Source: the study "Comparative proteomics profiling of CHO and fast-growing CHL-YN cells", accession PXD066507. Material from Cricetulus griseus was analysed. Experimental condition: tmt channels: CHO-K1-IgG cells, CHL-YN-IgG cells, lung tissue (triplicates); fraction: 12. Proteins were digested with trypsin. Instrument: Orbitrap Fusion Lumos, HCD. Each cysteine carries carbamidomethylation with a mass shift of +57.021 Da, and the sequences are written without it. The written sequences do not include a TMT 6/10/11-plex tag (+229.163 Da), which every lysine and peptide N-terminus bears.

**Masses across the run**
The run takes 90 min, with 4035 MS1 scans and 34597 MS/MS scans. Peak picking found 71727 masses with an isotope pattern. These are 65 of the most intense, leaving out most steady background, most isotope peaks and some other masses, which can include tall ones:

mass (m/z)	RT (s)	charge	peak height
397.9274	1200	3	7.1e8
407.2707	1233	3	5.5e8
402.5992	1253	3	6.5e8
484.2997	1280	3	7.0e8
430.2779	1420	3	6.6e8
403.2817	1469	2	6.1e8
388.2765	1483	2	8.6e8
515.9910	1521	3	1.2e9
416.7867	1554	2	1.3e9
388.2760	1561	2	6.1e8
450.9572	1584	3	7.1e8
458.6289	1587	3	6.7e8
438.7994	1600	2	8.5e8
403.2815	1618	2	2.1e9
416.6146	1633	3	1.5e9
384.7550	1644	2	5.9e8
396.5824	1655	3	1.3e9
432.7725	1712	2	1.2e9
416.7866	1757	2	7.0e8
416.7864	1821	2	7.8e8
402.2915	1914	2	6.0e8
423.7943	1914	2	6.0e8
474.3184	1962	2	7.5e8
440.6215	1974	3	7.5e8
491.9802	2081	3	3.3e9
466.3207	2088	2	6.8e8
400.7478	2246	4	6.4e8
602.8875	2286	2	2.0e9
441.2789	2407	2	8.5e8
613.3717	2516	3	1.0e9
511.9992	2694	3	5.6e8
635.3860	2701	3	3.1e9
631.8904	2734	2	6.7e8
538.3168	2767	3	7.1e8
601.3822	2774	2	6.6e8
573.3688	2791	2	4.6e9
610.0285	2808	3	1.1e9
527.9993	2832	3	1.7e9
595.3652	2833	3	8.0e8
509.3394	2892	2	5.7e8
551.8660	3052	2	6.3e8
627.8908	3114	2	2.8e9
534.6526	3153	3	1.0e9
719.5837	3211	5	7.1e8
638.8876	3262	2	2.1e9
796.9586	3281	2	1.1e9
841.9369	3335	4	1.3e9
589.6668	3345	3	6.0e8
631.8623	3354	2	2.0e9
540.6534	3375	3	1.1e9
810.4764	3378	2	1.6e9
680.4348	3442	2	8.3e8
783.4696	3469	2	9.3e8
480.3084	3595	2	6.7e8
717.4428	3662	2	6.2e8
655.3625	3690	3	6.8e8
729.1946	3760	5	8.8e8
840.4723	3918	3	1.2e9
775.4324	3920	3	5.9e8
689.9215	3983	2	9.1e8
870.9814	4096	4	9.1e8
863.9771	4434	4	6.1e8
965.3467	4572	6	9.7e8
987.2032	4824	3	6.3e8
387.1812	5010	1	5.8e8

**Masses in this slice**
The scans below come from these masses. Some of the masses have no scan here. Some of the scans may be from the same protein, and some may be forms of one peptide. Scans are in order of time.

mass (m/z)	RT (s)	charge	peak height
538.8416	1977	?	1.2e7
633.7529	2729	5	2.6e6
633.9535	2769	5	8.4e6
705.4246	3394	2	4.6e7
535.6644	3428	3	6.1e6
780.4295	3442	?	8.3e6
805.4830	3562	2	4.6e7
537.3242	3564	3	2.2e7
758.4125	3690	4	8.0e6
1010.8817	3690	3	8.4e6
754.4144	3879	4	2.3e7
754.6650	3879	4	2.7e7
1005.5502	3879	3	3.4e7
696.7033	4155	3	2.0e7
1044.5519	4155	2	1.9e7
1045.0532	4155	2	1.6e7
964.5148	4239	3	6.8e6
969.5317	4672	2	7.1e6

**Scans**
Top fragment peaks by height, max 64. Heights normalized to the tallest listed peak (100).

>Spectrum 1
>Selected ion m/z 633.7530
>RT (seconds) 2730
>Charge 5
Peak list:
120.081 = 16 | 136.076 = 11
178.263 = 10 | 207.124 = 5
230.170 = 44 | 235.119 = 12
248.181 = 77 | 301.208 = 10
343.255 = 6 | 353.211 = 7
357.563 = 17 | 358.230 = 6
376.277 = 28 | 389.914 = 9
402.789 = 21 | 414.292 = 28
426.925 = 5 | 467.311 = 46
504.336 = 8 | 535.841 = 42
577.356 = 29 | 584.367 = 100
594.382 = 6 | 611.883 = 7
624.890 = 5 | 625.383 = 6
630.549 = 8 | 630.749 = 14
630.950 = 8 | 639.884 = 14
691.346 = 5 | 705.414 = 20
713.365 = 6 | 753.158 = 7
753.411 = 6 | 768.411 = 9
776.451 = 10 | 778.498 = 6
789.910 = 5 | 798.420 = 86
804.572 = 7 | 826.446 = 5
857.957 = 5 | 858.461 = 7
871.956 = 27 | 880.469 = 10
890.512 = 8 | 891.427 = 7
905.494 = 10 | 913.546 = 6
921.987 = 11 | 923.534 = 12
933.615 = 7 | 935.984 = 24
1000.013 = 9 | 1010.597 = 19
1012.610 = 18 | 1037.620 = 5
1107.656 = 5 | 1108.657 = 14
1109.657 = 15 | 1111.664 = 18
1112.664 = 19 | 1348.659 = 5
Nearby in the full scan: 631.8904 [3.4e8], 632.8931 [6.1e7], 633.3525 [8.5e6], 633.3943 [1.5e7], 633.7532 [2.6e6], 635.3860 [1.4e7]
Fragment matches: 584.367 = y6^2, 467.311 = y4^2, 230.170 = whole tag, 535.841 = y5^2, 376.277 = y1, 402.789 = y3^2, 357.563 = y5^3, 120.081 = immonium F, 639.884 = y7-NH3^2, 136.076 = immonium Y, 301.208 = b1, 389.914 = y6^3, 933.615 = y4, 804.572 = y3
What it could be: {"ARALYQAEASSTDFQQPHEAKK with an M+1 precursor": "about even"}
Protein: Serine protease inhibitor A3N (LOC100763955, A0A3L7HN55), if the peptide is right

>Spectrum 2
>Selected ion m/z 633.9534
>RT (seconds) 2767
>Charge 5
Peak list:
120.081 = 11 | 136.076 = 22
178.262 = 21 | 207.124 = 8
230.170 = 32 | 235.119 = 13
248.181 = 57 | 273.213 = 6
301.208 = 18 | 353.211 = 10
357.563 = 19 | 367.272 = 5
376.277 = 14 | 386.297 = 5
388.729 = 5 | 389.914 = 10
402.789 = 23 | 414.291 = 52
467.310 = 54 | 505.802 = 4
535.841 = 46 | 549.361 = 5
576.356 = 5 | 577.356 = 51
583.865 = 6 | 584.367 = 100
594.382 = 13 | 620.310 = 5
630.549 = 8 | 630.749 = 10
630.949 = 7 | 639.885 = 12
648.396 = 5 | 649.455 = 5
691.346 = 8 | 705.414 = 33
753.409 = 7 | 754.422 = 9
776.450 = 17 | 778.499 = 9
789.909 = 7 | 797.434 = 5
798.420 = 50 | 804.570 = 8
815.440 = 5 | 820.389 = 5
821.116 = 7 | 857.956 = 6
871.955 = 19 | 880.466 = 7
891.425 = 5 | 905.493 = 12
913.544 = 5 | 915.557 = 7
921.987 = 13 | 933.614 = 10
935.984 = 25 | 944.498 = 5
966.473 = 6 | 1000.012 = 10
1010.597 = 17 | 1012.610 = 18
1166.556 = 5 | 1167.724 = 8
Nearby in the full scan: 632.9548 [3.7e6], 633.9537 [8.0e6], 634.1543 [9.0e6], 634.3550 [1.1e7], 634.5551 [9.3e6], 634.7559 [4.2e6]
Fragment matches: 584.367 = y6^2, 467.310 = y4^2, 535.841 = y5^2, 230.170 = whole tag, 402.789 = y3^2, 136.076 = immonium Y, 357.563 = y5^3, 301.208 = b1, 376.277 = y1, 639.885 = y7-NH3^2, 120.081 = immonium F, 389.914 = y6^3, 933.614 = y4, 804.570 = y3, 1167.724 = y6, 273.213 = a1, 648.396 = y7^2, 367.272 = y2^2
What it could be: {"ARALYQAEASSTDFQQPHEAKK with an M+2 precursor": "more likely than not"}
Protein: Serine protease inhibitor A3N (LOC100763955, A0A3L7HN55), if the peptide is right

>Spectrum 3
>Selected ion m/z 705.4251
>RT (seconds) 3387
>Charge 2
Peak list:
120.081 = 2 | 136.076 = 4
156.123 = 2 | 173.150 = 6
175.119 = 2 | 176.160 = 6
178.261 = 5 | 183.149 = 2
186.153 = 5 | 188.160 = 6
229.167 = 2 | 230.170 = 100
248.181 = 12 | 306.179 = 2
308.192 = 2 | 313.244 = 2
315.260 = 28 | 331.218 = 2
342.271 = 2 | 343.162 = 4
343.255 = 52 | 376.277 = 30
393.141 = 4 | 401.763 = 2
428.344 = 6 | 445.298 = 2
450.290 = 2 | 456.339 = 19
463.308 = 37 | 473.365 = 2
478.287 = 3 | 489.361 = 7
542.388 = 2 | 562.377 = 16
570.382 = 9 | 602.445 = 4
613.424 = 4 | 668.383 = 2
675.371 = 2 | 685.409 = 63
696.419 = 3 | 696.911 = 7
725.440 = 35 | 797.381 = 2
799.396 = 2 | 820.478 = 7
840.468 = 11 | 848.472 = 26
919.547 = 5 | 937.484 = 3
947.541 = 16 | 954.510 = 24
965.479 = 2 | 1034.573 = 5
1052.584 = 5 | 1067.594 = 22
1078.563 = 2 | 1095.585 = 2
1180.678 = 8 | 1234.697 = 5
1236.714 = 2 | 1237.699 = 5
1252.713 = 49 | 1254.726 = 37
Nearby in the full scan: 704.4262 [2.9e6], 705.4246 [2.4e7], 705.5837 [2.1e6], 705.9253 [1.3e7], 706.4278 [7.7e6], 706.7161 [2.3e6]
Fragment matches: 230.170 = whole tag, 685.409 = b4, 343.255 = b1, 463.308 = y2, 725.440 = y4, 376.277 = y1, 315.260 = a1, 848.472 = b5, 954.510 = y6, 1067.594 = y7, 456.339 = b2, 947.541 = b6, 562.377 = y3, 840.468 = y5, 570.382 = b3, 696.911 = precursor-NH3^2, 820.478 = a5, 428.344 = a2, 1034.573 = b7, 919.547 = a6, 393.141 = int(NDY), 343.162 = int(IND), 136.076 = immonium Y, 937.484 = y6-NH3, 696.419 = precursor-H2O^2, 445.298 = y2-H2O, 542.388 = a3, 668.383 = b4-NH3
What it could be: {"LINDYVSK": "almost certain"}
Protein: Serine protease inhibitor A3N (LOC100763955, A0A3L7HN55)

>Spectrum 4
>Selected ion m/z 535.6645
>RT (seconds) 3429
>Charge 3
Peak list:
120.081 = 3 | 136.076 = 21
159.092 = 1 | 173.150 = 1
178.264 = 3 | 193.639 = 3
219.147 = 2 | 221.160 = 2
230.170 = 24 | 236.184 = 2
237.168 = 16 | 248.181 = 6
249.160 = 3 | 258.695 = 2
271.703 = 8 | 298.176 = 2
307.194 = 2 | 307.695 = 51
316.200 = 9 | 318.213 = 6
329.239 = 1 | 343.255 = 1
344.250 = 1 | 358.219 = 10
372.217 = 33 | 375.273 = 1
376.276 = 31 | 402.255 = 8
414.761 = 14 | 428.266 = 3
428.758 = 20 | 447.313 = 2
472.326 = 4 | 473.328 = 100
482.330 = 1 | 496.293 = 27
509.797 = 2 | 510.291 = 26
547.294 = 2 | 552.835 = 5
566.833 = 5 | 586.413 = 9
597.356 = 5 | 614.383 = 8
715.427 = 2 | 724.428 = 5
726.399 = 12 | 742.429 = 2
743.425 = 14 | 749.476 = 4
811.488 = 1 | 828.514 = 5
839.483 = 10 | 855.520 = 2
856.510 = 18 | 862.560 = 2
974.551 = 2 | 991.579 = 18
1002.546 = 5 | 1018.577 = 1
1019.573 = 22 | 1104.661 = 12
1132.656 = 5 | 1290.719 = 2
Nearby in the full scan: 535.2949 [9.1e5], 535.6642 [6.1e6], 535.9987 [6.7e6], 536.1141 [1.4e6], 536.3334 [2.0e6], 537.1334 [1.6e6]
Fragment matches: 473.328 = y2, 307.695 = b3^2, 372.217 = b4^2, 376.276 = y1, 510.291 = b6^2, 230.170 = whole tag, 1019.573 = b6, 136.076 = immonium Y, 428.758 = b5^2, 991.579 = a6, 856.510 = b5, 237.168 = y2^2, 743.425 = b4, 726.399 = b4-NH3, 1104.661 = a7, 839.483 = b5-NH3, 586.413 = y3, 614.383 = b3, 597.356 = b3-NH3, 566.833 = b7^2, 1132.656 = b7, 1002.546 = b6-NH3, 828.514 = a5, 749.476 = y4, 193.639 = b1^2, 715.427 = a4, 862.560 = y5, 482.330 = b2-NH3
What it could be: {"RIDELYLPK": "almost certain"}
Protein: a variant or close relative of Serine protease inhibitor A3N (LOC100763955, A0A3L7HN55)

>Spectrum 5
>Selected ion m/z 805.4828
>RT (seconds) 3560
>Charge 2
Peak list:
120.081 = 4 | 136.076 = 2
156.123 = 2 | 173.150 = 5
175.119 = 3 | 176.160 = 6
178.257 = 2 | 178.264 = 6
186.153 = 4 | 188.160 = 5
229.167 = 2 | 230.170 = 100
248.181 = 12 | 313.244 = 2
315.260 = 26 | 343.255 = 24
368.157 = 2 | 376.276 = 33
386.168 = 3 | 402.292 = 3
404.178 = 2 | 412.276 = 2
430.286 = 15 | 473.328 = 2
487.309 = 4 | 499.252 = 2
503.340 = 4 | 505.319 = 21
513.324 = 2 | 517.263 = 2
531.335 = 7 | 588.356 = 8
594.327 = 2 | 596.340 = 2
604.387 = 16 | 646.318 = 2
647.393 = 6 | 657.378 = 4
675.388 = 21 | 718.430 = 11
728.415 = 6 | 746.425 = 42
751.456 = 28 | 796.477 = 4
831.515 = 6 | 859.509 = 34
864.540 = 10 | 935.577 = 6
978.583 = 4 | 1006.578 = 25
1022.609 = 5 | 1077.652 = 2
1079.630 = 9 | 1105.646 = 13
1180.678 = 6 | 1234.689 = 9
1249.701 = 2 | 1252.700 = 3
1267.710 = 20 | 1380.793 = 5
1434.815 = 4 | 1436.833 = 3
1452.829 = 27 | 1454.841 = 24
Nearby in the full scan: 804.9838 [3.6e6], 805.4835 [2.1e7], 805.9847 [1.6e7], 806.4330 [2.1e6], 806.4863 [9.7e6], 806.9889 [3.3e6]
Fragment matches: 230.170 = whole tag, 746.425 = b6, 859.509 = b7, 376.276 = y1, 751.456 = y4, 315.260 = a1, 1006.578 = b8, 343.255 = b1, 505.319 = y2, 675.388 = b5, 1267.710 = y10, 604.387 = y3, 430.286 = b2, 1105.646 = b9, 718.430 = a6, 864.540 = y5, 1234.689 = b10, 1079.630 = y8, 588.356 = b4, 531.335 = b3, 647.393 = a5, 935.577 = y6, 1180.678 = y9, 728.415 = b6-H2O, 831.515 = a7, 1022.609 = y7, 978.583 = a8, 503.340 = a3, 120.081 = immonium F, 487.309 = y2-H2O, 796.477 = precursor-H2O^2, 657.378 = b5-H2O, 402.292 = a2, 1249.701 = y10-H2O, 513.324 = b3-H2O, 1077.652 = a9, 412.276 = b2-H2O
What it could be: {"ISTGSAIFVEK": "almost certain"}
Protein: Serine protease inhibitor A3N (LOC100763955, A0A3L7HN55)

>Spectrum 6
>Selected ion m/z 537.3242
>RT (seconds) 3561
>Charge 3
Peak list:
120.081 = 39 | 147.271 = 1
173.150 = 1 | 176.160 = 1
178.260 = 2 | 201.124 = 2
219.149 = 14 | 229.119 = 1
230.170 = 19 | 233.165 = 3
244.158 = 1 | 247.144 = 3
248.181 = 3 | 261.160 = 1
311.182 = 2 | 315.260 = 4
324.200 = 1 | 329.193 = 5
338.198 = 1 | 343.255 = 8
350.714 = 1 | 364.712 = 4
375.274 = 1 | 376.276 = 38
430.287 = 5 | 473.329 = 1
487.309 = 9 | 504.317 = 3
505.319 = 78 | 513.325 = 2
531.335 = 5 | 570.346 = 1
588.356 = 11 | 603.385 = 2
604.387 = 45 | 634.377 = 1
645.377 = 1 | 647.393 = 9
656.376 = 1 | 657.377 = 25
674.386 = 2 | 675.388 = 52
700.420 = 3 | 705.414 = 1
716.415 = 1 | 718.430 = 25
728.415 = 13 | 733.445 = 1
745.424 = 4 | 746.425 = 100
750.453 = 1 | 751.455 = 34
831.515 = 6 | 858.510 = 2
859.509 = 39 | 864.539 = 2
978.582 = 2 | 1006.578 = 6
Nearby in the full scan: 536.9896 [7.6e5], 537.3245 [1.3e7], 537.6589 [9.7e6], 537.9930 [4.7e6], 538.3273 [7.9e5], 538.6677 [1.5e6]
Same neutral mass as scan 5, in a different charge state and at about the same time. Shared peaks include that scan's b6, b7, b8, y1, y2, y3, y4 and y5.
Fragment matches: 746.425 = b6, 505.319 = y2, 675.388 = b5, 604.387 = y3, 859.509 = b7, 120.081 = immonium F, 376.276 = y1, 751.455 = y4, 657.377 = b5-H2O, 718.430 = a6, 230.170 = whole tag, 219.149 = int(FV-CO), 728.415 = b6-H2O, 588.356 = b4, 647.393 = a5, 487.309 = y2-H2O, 343.255 = b1, 1006.578 = b8, 831.515 = a7, 531.335 = b3, 430.287 = b2, 315.260 = a1, 247.144 = int(FV), 233.165 = int(IF-CO), 201.124 = int(VE-CO), 864.539 = y5, 978.582 = a8, 513.325 = b3-H2O, 261.160 = int(IF), 229.119 = int(VE), 733.445 = y4-H2O, 244.158 = y2-H2O^2, 570.346 = b4-H2O
What it could be: {"ISTGSAIFVEK": "almost certain"}
Protein: Serine protease inhibitor A3N (LOC100763955, A0A3L7HN55)

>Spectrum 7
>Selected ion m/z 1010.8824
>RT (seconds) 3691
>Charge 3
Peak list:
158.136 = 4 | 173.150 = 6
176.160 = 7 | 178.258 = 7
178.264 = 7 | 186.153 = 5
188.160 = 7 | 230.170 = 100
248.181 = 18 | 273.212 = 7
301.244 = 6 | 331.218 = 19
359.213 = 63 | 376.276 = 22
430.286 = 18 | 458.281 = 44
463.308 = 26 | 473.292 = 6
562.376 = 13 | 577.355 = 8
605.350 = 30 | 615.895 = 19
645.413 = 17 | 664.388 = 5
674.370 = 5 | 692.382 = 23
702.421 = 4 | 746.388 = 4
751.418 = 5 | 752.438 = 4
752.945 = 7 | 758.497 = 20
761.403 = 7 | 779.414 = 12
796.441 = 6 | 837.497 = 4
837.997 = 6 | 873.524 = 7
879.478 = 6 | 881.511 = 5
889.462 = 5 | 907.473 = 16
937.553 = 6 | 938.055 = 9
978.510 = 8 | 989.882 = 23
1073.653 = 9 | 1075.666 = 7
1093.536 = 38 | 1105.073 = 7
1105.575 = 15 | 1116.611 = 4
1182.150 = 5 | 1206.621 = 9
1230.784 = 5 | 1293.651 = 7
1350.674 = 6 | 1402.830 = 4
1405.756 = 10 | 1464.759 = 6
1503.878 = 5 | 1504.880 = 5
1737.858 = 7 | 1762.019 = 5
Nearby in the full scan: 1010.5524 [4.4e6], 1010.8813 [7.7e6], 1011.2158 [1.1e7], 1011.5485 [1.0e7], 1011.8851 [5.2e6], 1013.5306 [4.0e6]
Fragment matches: 230.170 = whole tag, 359.213 = b1, 458.281 = b2, 1093.536 = b8, 605.350 = b3, 463.308 = y2, 692.382 = b4, 376.276 = y1, 758.497 = y5-CH4SO, 331.218 = a1, 430.286 = a2, 645.413 = y4-CH4SO, 907.473 = b6, 1105.575 = b17^2 M+1, 562.376 = y3, 779.414 = b5, 1206.621 = b9, 577.355 = a3, 978.510 = b7, 873.524 = y6-CH4SO, 761.403 = b5-H2O, 1293.651 = b10, 1105.073 = b17^2, 1350.674 = b11, 473.292 = int(DK), 879.478 = a6, 1230.784 = y7-CH4SO, 1504.880 = y10-CH4SO M+1, 1503.878 = y10-CH4SO, 751.418 = a5, 674.370 = b4-H2O, 889.462 = b6-H2O, 664.388 = a4, 1402.830 = y9-CH4SO
What it could be: {"EVFSSQADLSGITGDKDLM(ox)VSK": "almost certain"}
Protein: Serine protease inhibitor A3N (LOC100763955, A0A3L7HN55)

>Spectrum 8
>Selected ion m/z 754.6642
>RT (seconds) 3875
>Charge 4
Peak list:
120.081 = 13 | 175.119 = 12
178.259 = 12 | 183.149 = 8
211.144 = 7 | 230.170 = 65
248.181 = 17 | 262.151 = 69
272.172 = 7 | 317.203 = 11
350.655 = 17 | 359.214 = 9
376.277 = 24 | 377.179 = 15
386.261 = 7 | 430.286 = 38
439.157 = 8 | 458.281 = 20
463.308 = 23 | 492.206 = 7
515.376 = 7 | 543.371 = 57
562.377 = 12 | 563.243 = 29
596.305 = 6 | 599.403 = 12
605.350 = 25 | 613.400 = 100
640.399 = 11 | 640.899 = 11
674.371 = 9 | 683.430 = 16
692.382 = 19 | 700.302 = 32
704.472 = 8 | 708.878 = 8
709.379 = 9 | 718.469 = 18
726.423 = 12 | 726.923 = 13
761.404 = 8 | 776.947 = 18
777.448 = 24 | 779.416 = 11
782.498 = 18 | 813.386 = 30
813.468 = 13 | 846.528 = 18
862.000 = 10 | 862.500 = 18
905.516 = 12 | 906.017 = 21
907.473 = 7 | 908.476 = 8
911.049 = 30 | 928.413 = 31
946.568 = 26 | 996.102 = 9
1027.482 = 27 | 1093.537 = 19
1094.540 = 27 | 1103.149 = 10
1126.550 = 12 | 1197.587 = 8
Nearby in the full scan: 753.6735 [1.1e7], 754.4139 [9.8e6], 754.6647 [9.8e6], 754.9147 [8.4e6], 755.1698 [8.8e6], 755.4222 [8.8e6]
Fragment matches: 230.170 = whole tag, 430.286 = a2, 1094.540 = b8 M+1, 605.350 = b3, 376.277 = y1, 463.308 = y2, 458.281 = b2, 1093.537 = b8, 692.382 = b4, 120.081 = immonium F, 562.377 = y3, 779.416 = b5, 359.214 = b1, 674.371 = b4-H2O, 908.476 = b6 M+1, 761.404 = b5-H2O, 907.473 = b6
What it could be: {"EVFSSQADLSGITGDKDLMVSK with an M+1 precursor": "highly likely"}
Protein: Serine protease inhibitor A3N (LOC100763955, A0A3L7HN55)

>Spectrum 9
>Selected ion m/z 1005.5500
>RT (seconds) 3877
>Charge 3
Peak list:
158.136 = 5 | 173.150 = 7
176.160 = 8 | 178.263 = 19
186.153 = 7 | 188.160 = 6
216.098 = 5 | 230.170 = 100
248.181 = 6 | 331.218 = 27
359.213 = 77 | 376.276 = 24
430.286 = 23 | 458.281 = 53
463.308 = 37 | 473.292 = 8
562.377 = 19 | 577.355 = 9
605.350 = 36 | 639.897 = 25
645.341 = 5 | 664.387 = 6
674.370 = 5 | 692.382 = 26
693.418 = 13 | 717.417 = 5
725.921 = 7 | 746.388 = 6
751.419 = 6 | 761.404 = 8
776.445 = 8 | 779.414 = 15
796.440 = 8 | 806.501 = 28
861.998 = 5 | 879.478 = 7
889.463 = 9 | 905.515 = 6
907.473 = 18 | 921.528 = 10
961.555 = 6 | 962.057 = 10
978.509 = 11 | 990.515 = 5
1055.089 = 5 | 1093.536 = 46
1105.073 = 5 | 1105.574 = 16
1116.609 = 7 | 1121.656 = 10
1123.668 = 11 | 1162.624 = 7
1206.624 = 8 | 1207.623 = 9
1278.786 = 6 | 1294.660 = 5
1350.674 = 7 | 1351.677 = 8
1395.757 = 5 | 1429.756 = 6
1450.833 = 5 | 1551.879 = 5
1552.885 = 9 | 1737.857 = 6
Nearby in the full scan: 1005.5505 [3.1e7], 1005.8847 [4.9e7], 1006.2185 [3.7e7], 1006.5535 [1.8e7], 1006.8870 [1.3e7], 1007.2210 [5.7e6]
Compared with scan 7, this peptide measures about 16.00 Da lighter. The peaks in common include scan 7's b7, b8, b9, b11, b17^2, y1, y2 and y3.
Fragment matches: 230.170 = whole tag, 359.213 = b1, 458.281 = b2, 1093.536 = b8, 463.308 = y2, 605.350 = b3, 806.501 = y5, 331.218 = a1, 692.382 = b4, 639.897 = y7^2, 376.276 = y1, 430.286 = a2, 562.377 = y3, 907.473 = b6, 779.414 = b5, 693.418 = y4, 978.509 = b7, 962.057 = y14^2 M+1, 921.528 = y6, 1552.885 = y10 M+1, 577.355 = a3, 1207.623 = b9 M+1, 889.463 = b6-H2O, 1206.624 = b9, 776.445 = y10^2, 473.292 = int(DK), 761.404 = b5-H2O, 1351.677 = b11 M+1, 879.478 = a6, 1350.674 = b11, 725.921 = y9^2, 751.419 = a5, 664.387 = a4, 1278.786 = y7, 961.555 = y14^2, 1450.833 = y9, 1551.879 = y10, 717.417 = int(KDLM), 1105.073 = b17^2, 674.370 = b4-H2O, 645.341 = int(GDKD), 216.098 = int(SQ)
What it could be: {"EVFSSQADLSGITGDKDLMVSK": "almost certain"}
Protein: Serine protease inhibitor A3N (LOC100763955, A0A3L7HN55)

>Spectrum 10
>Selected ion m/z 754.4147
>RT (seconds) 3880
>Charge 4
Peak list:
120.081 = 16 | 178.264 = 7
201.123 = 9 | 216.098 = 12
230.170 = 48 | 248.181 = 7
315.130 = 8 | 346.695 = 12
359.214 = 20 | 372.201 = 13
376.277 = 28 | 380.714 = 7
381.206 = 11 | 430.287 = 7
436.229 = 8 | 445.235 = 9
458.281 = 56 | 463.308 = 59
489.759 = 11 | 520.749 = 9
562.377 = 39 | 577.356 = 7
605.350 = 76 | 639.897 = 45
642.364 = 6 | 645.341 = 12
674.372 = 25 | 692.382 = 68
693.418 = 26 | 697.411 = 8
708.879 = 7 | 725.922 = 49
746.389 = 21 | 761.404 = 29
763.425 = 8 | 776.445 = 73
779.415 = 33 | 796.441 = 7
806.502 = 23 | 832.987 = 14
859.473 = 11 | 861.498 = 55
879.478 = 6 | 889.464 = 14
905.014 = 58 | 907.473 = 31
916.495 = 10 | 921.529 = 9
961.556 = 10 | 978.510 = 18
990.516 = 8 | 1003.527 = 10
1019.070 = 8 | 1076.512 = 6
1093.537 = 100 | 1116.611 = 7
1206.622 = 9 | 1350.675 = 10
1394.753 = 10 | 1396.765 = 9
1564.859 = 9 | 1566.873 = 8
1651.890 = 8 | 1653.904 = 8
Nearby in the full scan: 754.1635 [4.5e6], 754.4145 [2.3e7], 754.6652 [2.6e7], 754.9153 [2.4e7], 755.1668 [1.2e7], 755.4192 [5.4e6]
Same neutral mass as scan 9, in a different charge state and at about the same time. Recurring here: that scan's y3, y4, y5, y6, y7^2, y9^2, y10^2 and y14^2.
Fragment matches: 1093.537 = b8, 605.350 = b3, 776.445 = y10^2, 692.382 = b4, 463.308 = y2, 905.014 = y13^2, 458.281 = b2, 861.498 = y12^2, 725.922 = y9^2, 230.170 = whole tag, 639.897 = y7^2, 562.377 = y3, 779.415 = b5, 907.473 = b6, 761.404 = b5-H2O, 376.277 = y1, 693.418 = y4, 674.372 = b4-H2O, 806.502 = y5, 359.214 = b1, 978.510 = b7, 120.081 = immonium F, 832.987 = y11^2, 889.464 = b6-H2O, 216.098 = int(SQ), 645.341 = int(GDKD), 1350.675 = b11, 961.556 = y14^2, 921.529 = y6, 201.123 = int(LS), 1206.622 = b9, 697.411 = y8^2, 315.130 = int(QAD), 1019.070 = y15^2, 430.287 = a2, 577.356 = a3, 879.478 = a6, 1076.512 = b8-NH3
What it could be: {"EVFSSQADLSGITGDKDLMVSK": "almost certain"}
Protein: Serine protease inhibitor A3N (LOC100763955, A0A3L7HN55)

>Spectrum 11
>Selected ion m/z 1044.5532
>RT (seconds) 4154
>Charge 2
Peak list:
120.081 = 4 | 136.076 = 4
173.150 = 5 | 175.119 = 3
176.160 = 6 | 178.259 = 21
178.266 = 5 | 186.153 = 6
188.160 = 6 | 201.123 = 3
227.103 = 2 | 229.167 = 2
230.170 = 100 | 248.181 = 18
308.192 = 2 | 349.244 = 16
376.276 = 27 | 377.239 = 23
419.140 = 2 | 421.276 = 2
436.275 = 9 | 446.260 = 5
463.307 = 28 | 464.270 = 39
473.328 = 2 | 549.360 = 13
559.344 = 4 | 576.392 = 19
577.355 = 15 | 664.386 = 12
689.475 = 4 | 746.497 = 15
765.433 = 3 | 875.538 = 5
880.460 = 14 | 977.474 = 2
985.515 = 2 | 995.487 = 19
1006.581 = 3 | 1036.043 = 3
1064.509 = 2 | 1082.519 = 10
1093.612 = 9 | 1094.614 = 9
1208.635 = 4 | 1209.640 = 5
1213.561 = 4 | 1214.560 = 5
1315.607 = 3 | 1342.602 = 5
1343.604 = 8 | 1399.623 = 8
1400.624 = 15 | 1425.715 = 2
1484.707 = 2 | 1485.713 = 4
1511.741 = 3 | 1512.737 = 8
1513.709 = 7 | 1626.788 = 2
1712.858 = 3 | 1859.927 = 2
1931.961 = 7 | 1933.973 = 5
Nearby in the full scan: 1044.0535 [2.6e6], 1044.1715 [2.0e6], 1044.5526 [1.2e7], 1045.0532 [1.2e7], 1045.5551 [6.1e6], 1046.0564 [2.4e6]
Fragment matches: 230.170 = whole tag, 464.270 = b2, 463.307 = y2, 376.276 = y1, 377.239 = b1, 576.392 = y3, 995.487 = b7, 349.244 = a1, 577.355 = b3, 746.497 = y5, 880.460 = b6, 549.360 = a3, 664.386 = b4, 1082.519 = b8, 1094.614 = y8 M+1, 1093.612 = y8, 436.275 = a2, 1399.623 = b11, 1343.604 = b10 M+1, 1342.602 = b10, 1209.640 = y9 M+1, 446.260 = b2-H2O, 875.538 = y6, 1214.560 = b9 M+1, 689.475 = y4, 120.081 = immonium F, 1213.561 = b9, 1208.635 = y9, 559.344 = b3-H2O, 1036.043 = precursor-NH3^2, 1006.581 = y7, 1511.741 = y12, 765.433 = b5, 201.123 = int(SI), 419.140 = int(STDD), 1064.509 = b8-H2O, 977.474 = b7-H2O
What it could be: {"FSISTDDSMEGILSK": "almost certain"}
Protein: Serine protease inhibitor A3N (LOC100763955, A0A3L7HN55)

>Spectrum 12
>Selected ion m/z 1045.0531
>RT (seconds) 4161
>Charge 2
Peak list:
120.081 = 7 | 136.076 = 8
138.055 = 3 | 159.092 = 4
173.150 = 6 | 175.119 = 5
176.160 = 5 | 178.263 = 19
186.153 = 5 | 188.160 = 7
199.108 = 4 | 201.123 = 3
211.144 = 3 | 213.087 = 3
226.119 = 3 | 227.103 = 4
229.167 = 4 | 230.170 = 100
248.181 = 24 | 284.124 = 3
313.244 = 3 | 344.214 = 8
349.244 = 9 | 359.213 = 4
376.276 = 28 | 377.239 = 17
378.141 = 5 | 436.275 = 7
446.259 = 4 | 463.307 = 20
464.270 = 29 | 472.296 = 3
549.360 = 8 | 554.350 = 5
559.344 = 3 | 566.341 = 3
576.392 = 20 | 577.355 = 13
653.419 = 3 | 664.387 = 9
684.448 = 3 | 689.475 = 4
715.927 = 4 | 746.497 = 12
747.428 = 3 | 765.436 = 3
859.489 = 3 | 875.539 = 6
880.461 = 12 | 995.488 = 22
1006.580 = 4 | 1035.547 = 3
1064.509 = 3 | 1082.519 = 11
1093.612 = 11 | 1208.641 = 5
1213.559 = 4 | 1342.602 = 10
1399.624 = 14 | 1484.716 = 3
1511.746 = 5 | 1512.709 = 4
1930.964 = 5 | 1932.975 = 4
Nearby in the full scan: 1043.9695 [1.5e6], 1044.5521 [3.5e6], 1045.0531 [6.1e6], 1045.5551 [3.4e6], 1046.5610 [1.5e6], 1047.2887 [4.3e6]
Fragment matches: 230.170 = whole tag, 464.270 = b2, 376.276 = y1, 995.488 = b7, 576.392 = y3, 463.307 = y2, 377.239 = b1, 1399.624 = b11, 577.355 = b3, 746.497 = y5, 880.461 = b6, 1082.519 = b8, 1093.612 = y8, 1342.602 = b10, 664.387 = b4, 349.244 = a1, 549.360 = a3, 436.275 = a2, 120.081 = immonium F, 875.539 = y6, 1208.641 = y9, 1511.746 = y12, 1512.709 = b12, 446.259 = b2-H2O, 1213.559 = b9, 689.475 = y4, 1006.580 = y7, 201.123 = int(SI), 747.428 = b5-H2O, 1484.716 = a12, 1064.509 = b8-H2O, 559.344 = b3-H2O, 765.436 = b5, 1035.547 = precursor-H2O^2
What it could be: {"FSISTDDSMEGILSK with an M+1 precursor": "almost certain"}
Protein: Serine protease inhibitor A3N (LOC100763955, A0A3L7HN55)

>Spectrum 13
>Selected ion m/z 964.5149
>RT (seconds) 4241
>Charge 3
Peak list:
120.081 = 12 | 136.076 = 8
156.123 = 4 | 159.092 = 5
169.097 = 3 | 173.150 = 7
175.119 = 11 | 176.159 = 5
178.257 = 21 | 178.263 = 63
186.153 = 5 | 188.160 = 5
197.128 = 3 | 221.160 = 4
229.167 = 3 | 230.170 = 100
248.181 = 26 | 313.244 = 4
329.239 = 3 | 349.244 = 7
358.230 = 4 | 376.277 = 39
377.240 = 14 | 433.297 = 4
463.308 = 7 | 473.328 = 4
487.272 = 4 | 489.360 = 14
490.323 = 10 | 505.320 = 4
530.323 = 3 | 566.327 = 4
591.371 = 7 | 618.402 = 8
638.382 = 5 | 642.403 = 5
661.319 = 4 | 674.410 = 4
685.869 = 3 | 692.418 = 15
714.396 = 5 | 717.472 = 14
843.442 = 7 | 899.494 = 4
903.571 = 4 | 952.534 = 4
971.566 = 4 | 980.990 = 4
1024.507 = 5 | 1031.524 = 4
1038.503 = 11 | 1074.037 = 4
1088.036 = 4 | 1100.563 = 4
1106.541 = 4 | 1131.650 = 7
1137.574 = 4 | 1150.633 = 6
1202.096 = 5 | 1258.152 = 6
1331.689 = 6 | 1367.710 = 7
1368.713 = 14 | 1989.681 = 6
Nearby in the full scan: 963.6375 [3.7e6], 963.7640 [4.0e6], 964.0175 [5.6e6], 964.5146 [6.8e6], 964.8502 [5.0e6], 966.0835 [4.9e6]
Fragment matches: 230.170 = whole tag, 376.277 = y1, 692.418 = b4, 377.240 = b1, 489.360 = y2, 717.472 = y4, 120.081 = immonium F, 1038.503 = b15^2, 490.323 = b2, 618.402 = y3, 136.076 = immonium Y, 349.244 = a1, 591.371 = b3, 1258.152 = y19^2, 1150.633 = y8, 1202.096 = b18^2, 1088.036 = b16^2, 952.534 = b6, 1100.563 = y16^2, 1137.574 = b17^2, 903.571 = y6, 674.410 = b4-H2O, 685.869 = b9^2
What it could be: {"FLTTPYFRDEELSCSVVELK": "almost certain"}
Protein: Serine protease inhibitor A3N (LOC100763955, A0A3L7HN55)

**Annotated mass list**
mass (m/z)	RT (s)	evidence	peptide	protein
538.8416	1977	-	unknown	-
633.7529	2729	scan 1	ARALYQAEASSTDFQQPHEAKK with an M+1 precursor (only a guess)	Serine protease inhibitor A3N (A0A3L7HN55), if the peptide is right
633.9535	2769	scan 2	ARALYQAEASSTDFQQPHEAKK with an M+2 precursor (uncertain)	Serine protease inhibitor A3N (A0A3L7HN55), if the peptide is right
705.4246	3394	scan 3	LINDYVSK	Serine protease inhibitor A3N (A0A3L7HN55)
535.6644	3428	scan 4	RIDELYLPK	a variant or close relative of Serine protease inhibitor A3N (A0A3L7HN55)
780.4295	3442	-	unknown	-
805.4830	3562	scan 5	ISTGSAIFVEK	Serine protease inhibitor A3N (A0A3L7HN55)
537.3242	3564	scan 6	ISTGSAIFVEK	Serine protease inhibitor A3N (A0A3L7HN55)
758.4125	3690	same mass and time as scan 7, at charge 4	EVFSSQADLSGITGDKDLM(ox)VSK	Serine protease inhibitor A3N (A0A3L7HN55)
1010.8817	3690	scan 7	EVFSSQADLSGITGDKDLM(ox)VSK	Serine protease inhibitor A3N (A0A3L7HN55)
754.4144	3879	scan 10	EVFSSQADLSGITGDKDLMVSK	Serine protease inhibitor A3N (A0A3L7HN55)
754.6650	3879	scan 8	EVFSSQADLSGITGDKDLMVSK with an M+1 precursor	Serine protease inhibitor A3N (A0A3L7HN55)
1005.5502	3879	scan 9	EVFSSQADLSGITGDKDLMVSK	Serine protease inhibitor A3N (A0A3L7HN55)
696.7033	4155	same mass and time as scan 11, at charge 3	FSISTDDSMEGILSK	Serine protease inhibitor A3N (A0A3L7HN55)
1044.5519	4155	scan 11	FSISTDDSMEGILSK	Serine protease inhibitor A3N (A0A3L7HN55)
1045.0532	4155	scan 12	FSISTDDSMEGILSK with an M+1 precursor	Serine protease inhibitor A3N (A0A3L7HN55)
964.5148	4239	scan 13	FLTTPYFRDEELSCSVVELK	Serine protease inhibitor A3N (A0A3L7HN55)
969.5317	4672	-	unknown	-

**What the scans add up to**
- Scans 3, 4, 5, 6, 7, 8, 9, 10, 11, 12 and 13: 6 peptides of Serine protease inhibitor A3N (LOC100763955, A0A3L7HN55) or of its close relatives. Scans 1 and 2 may belong here too.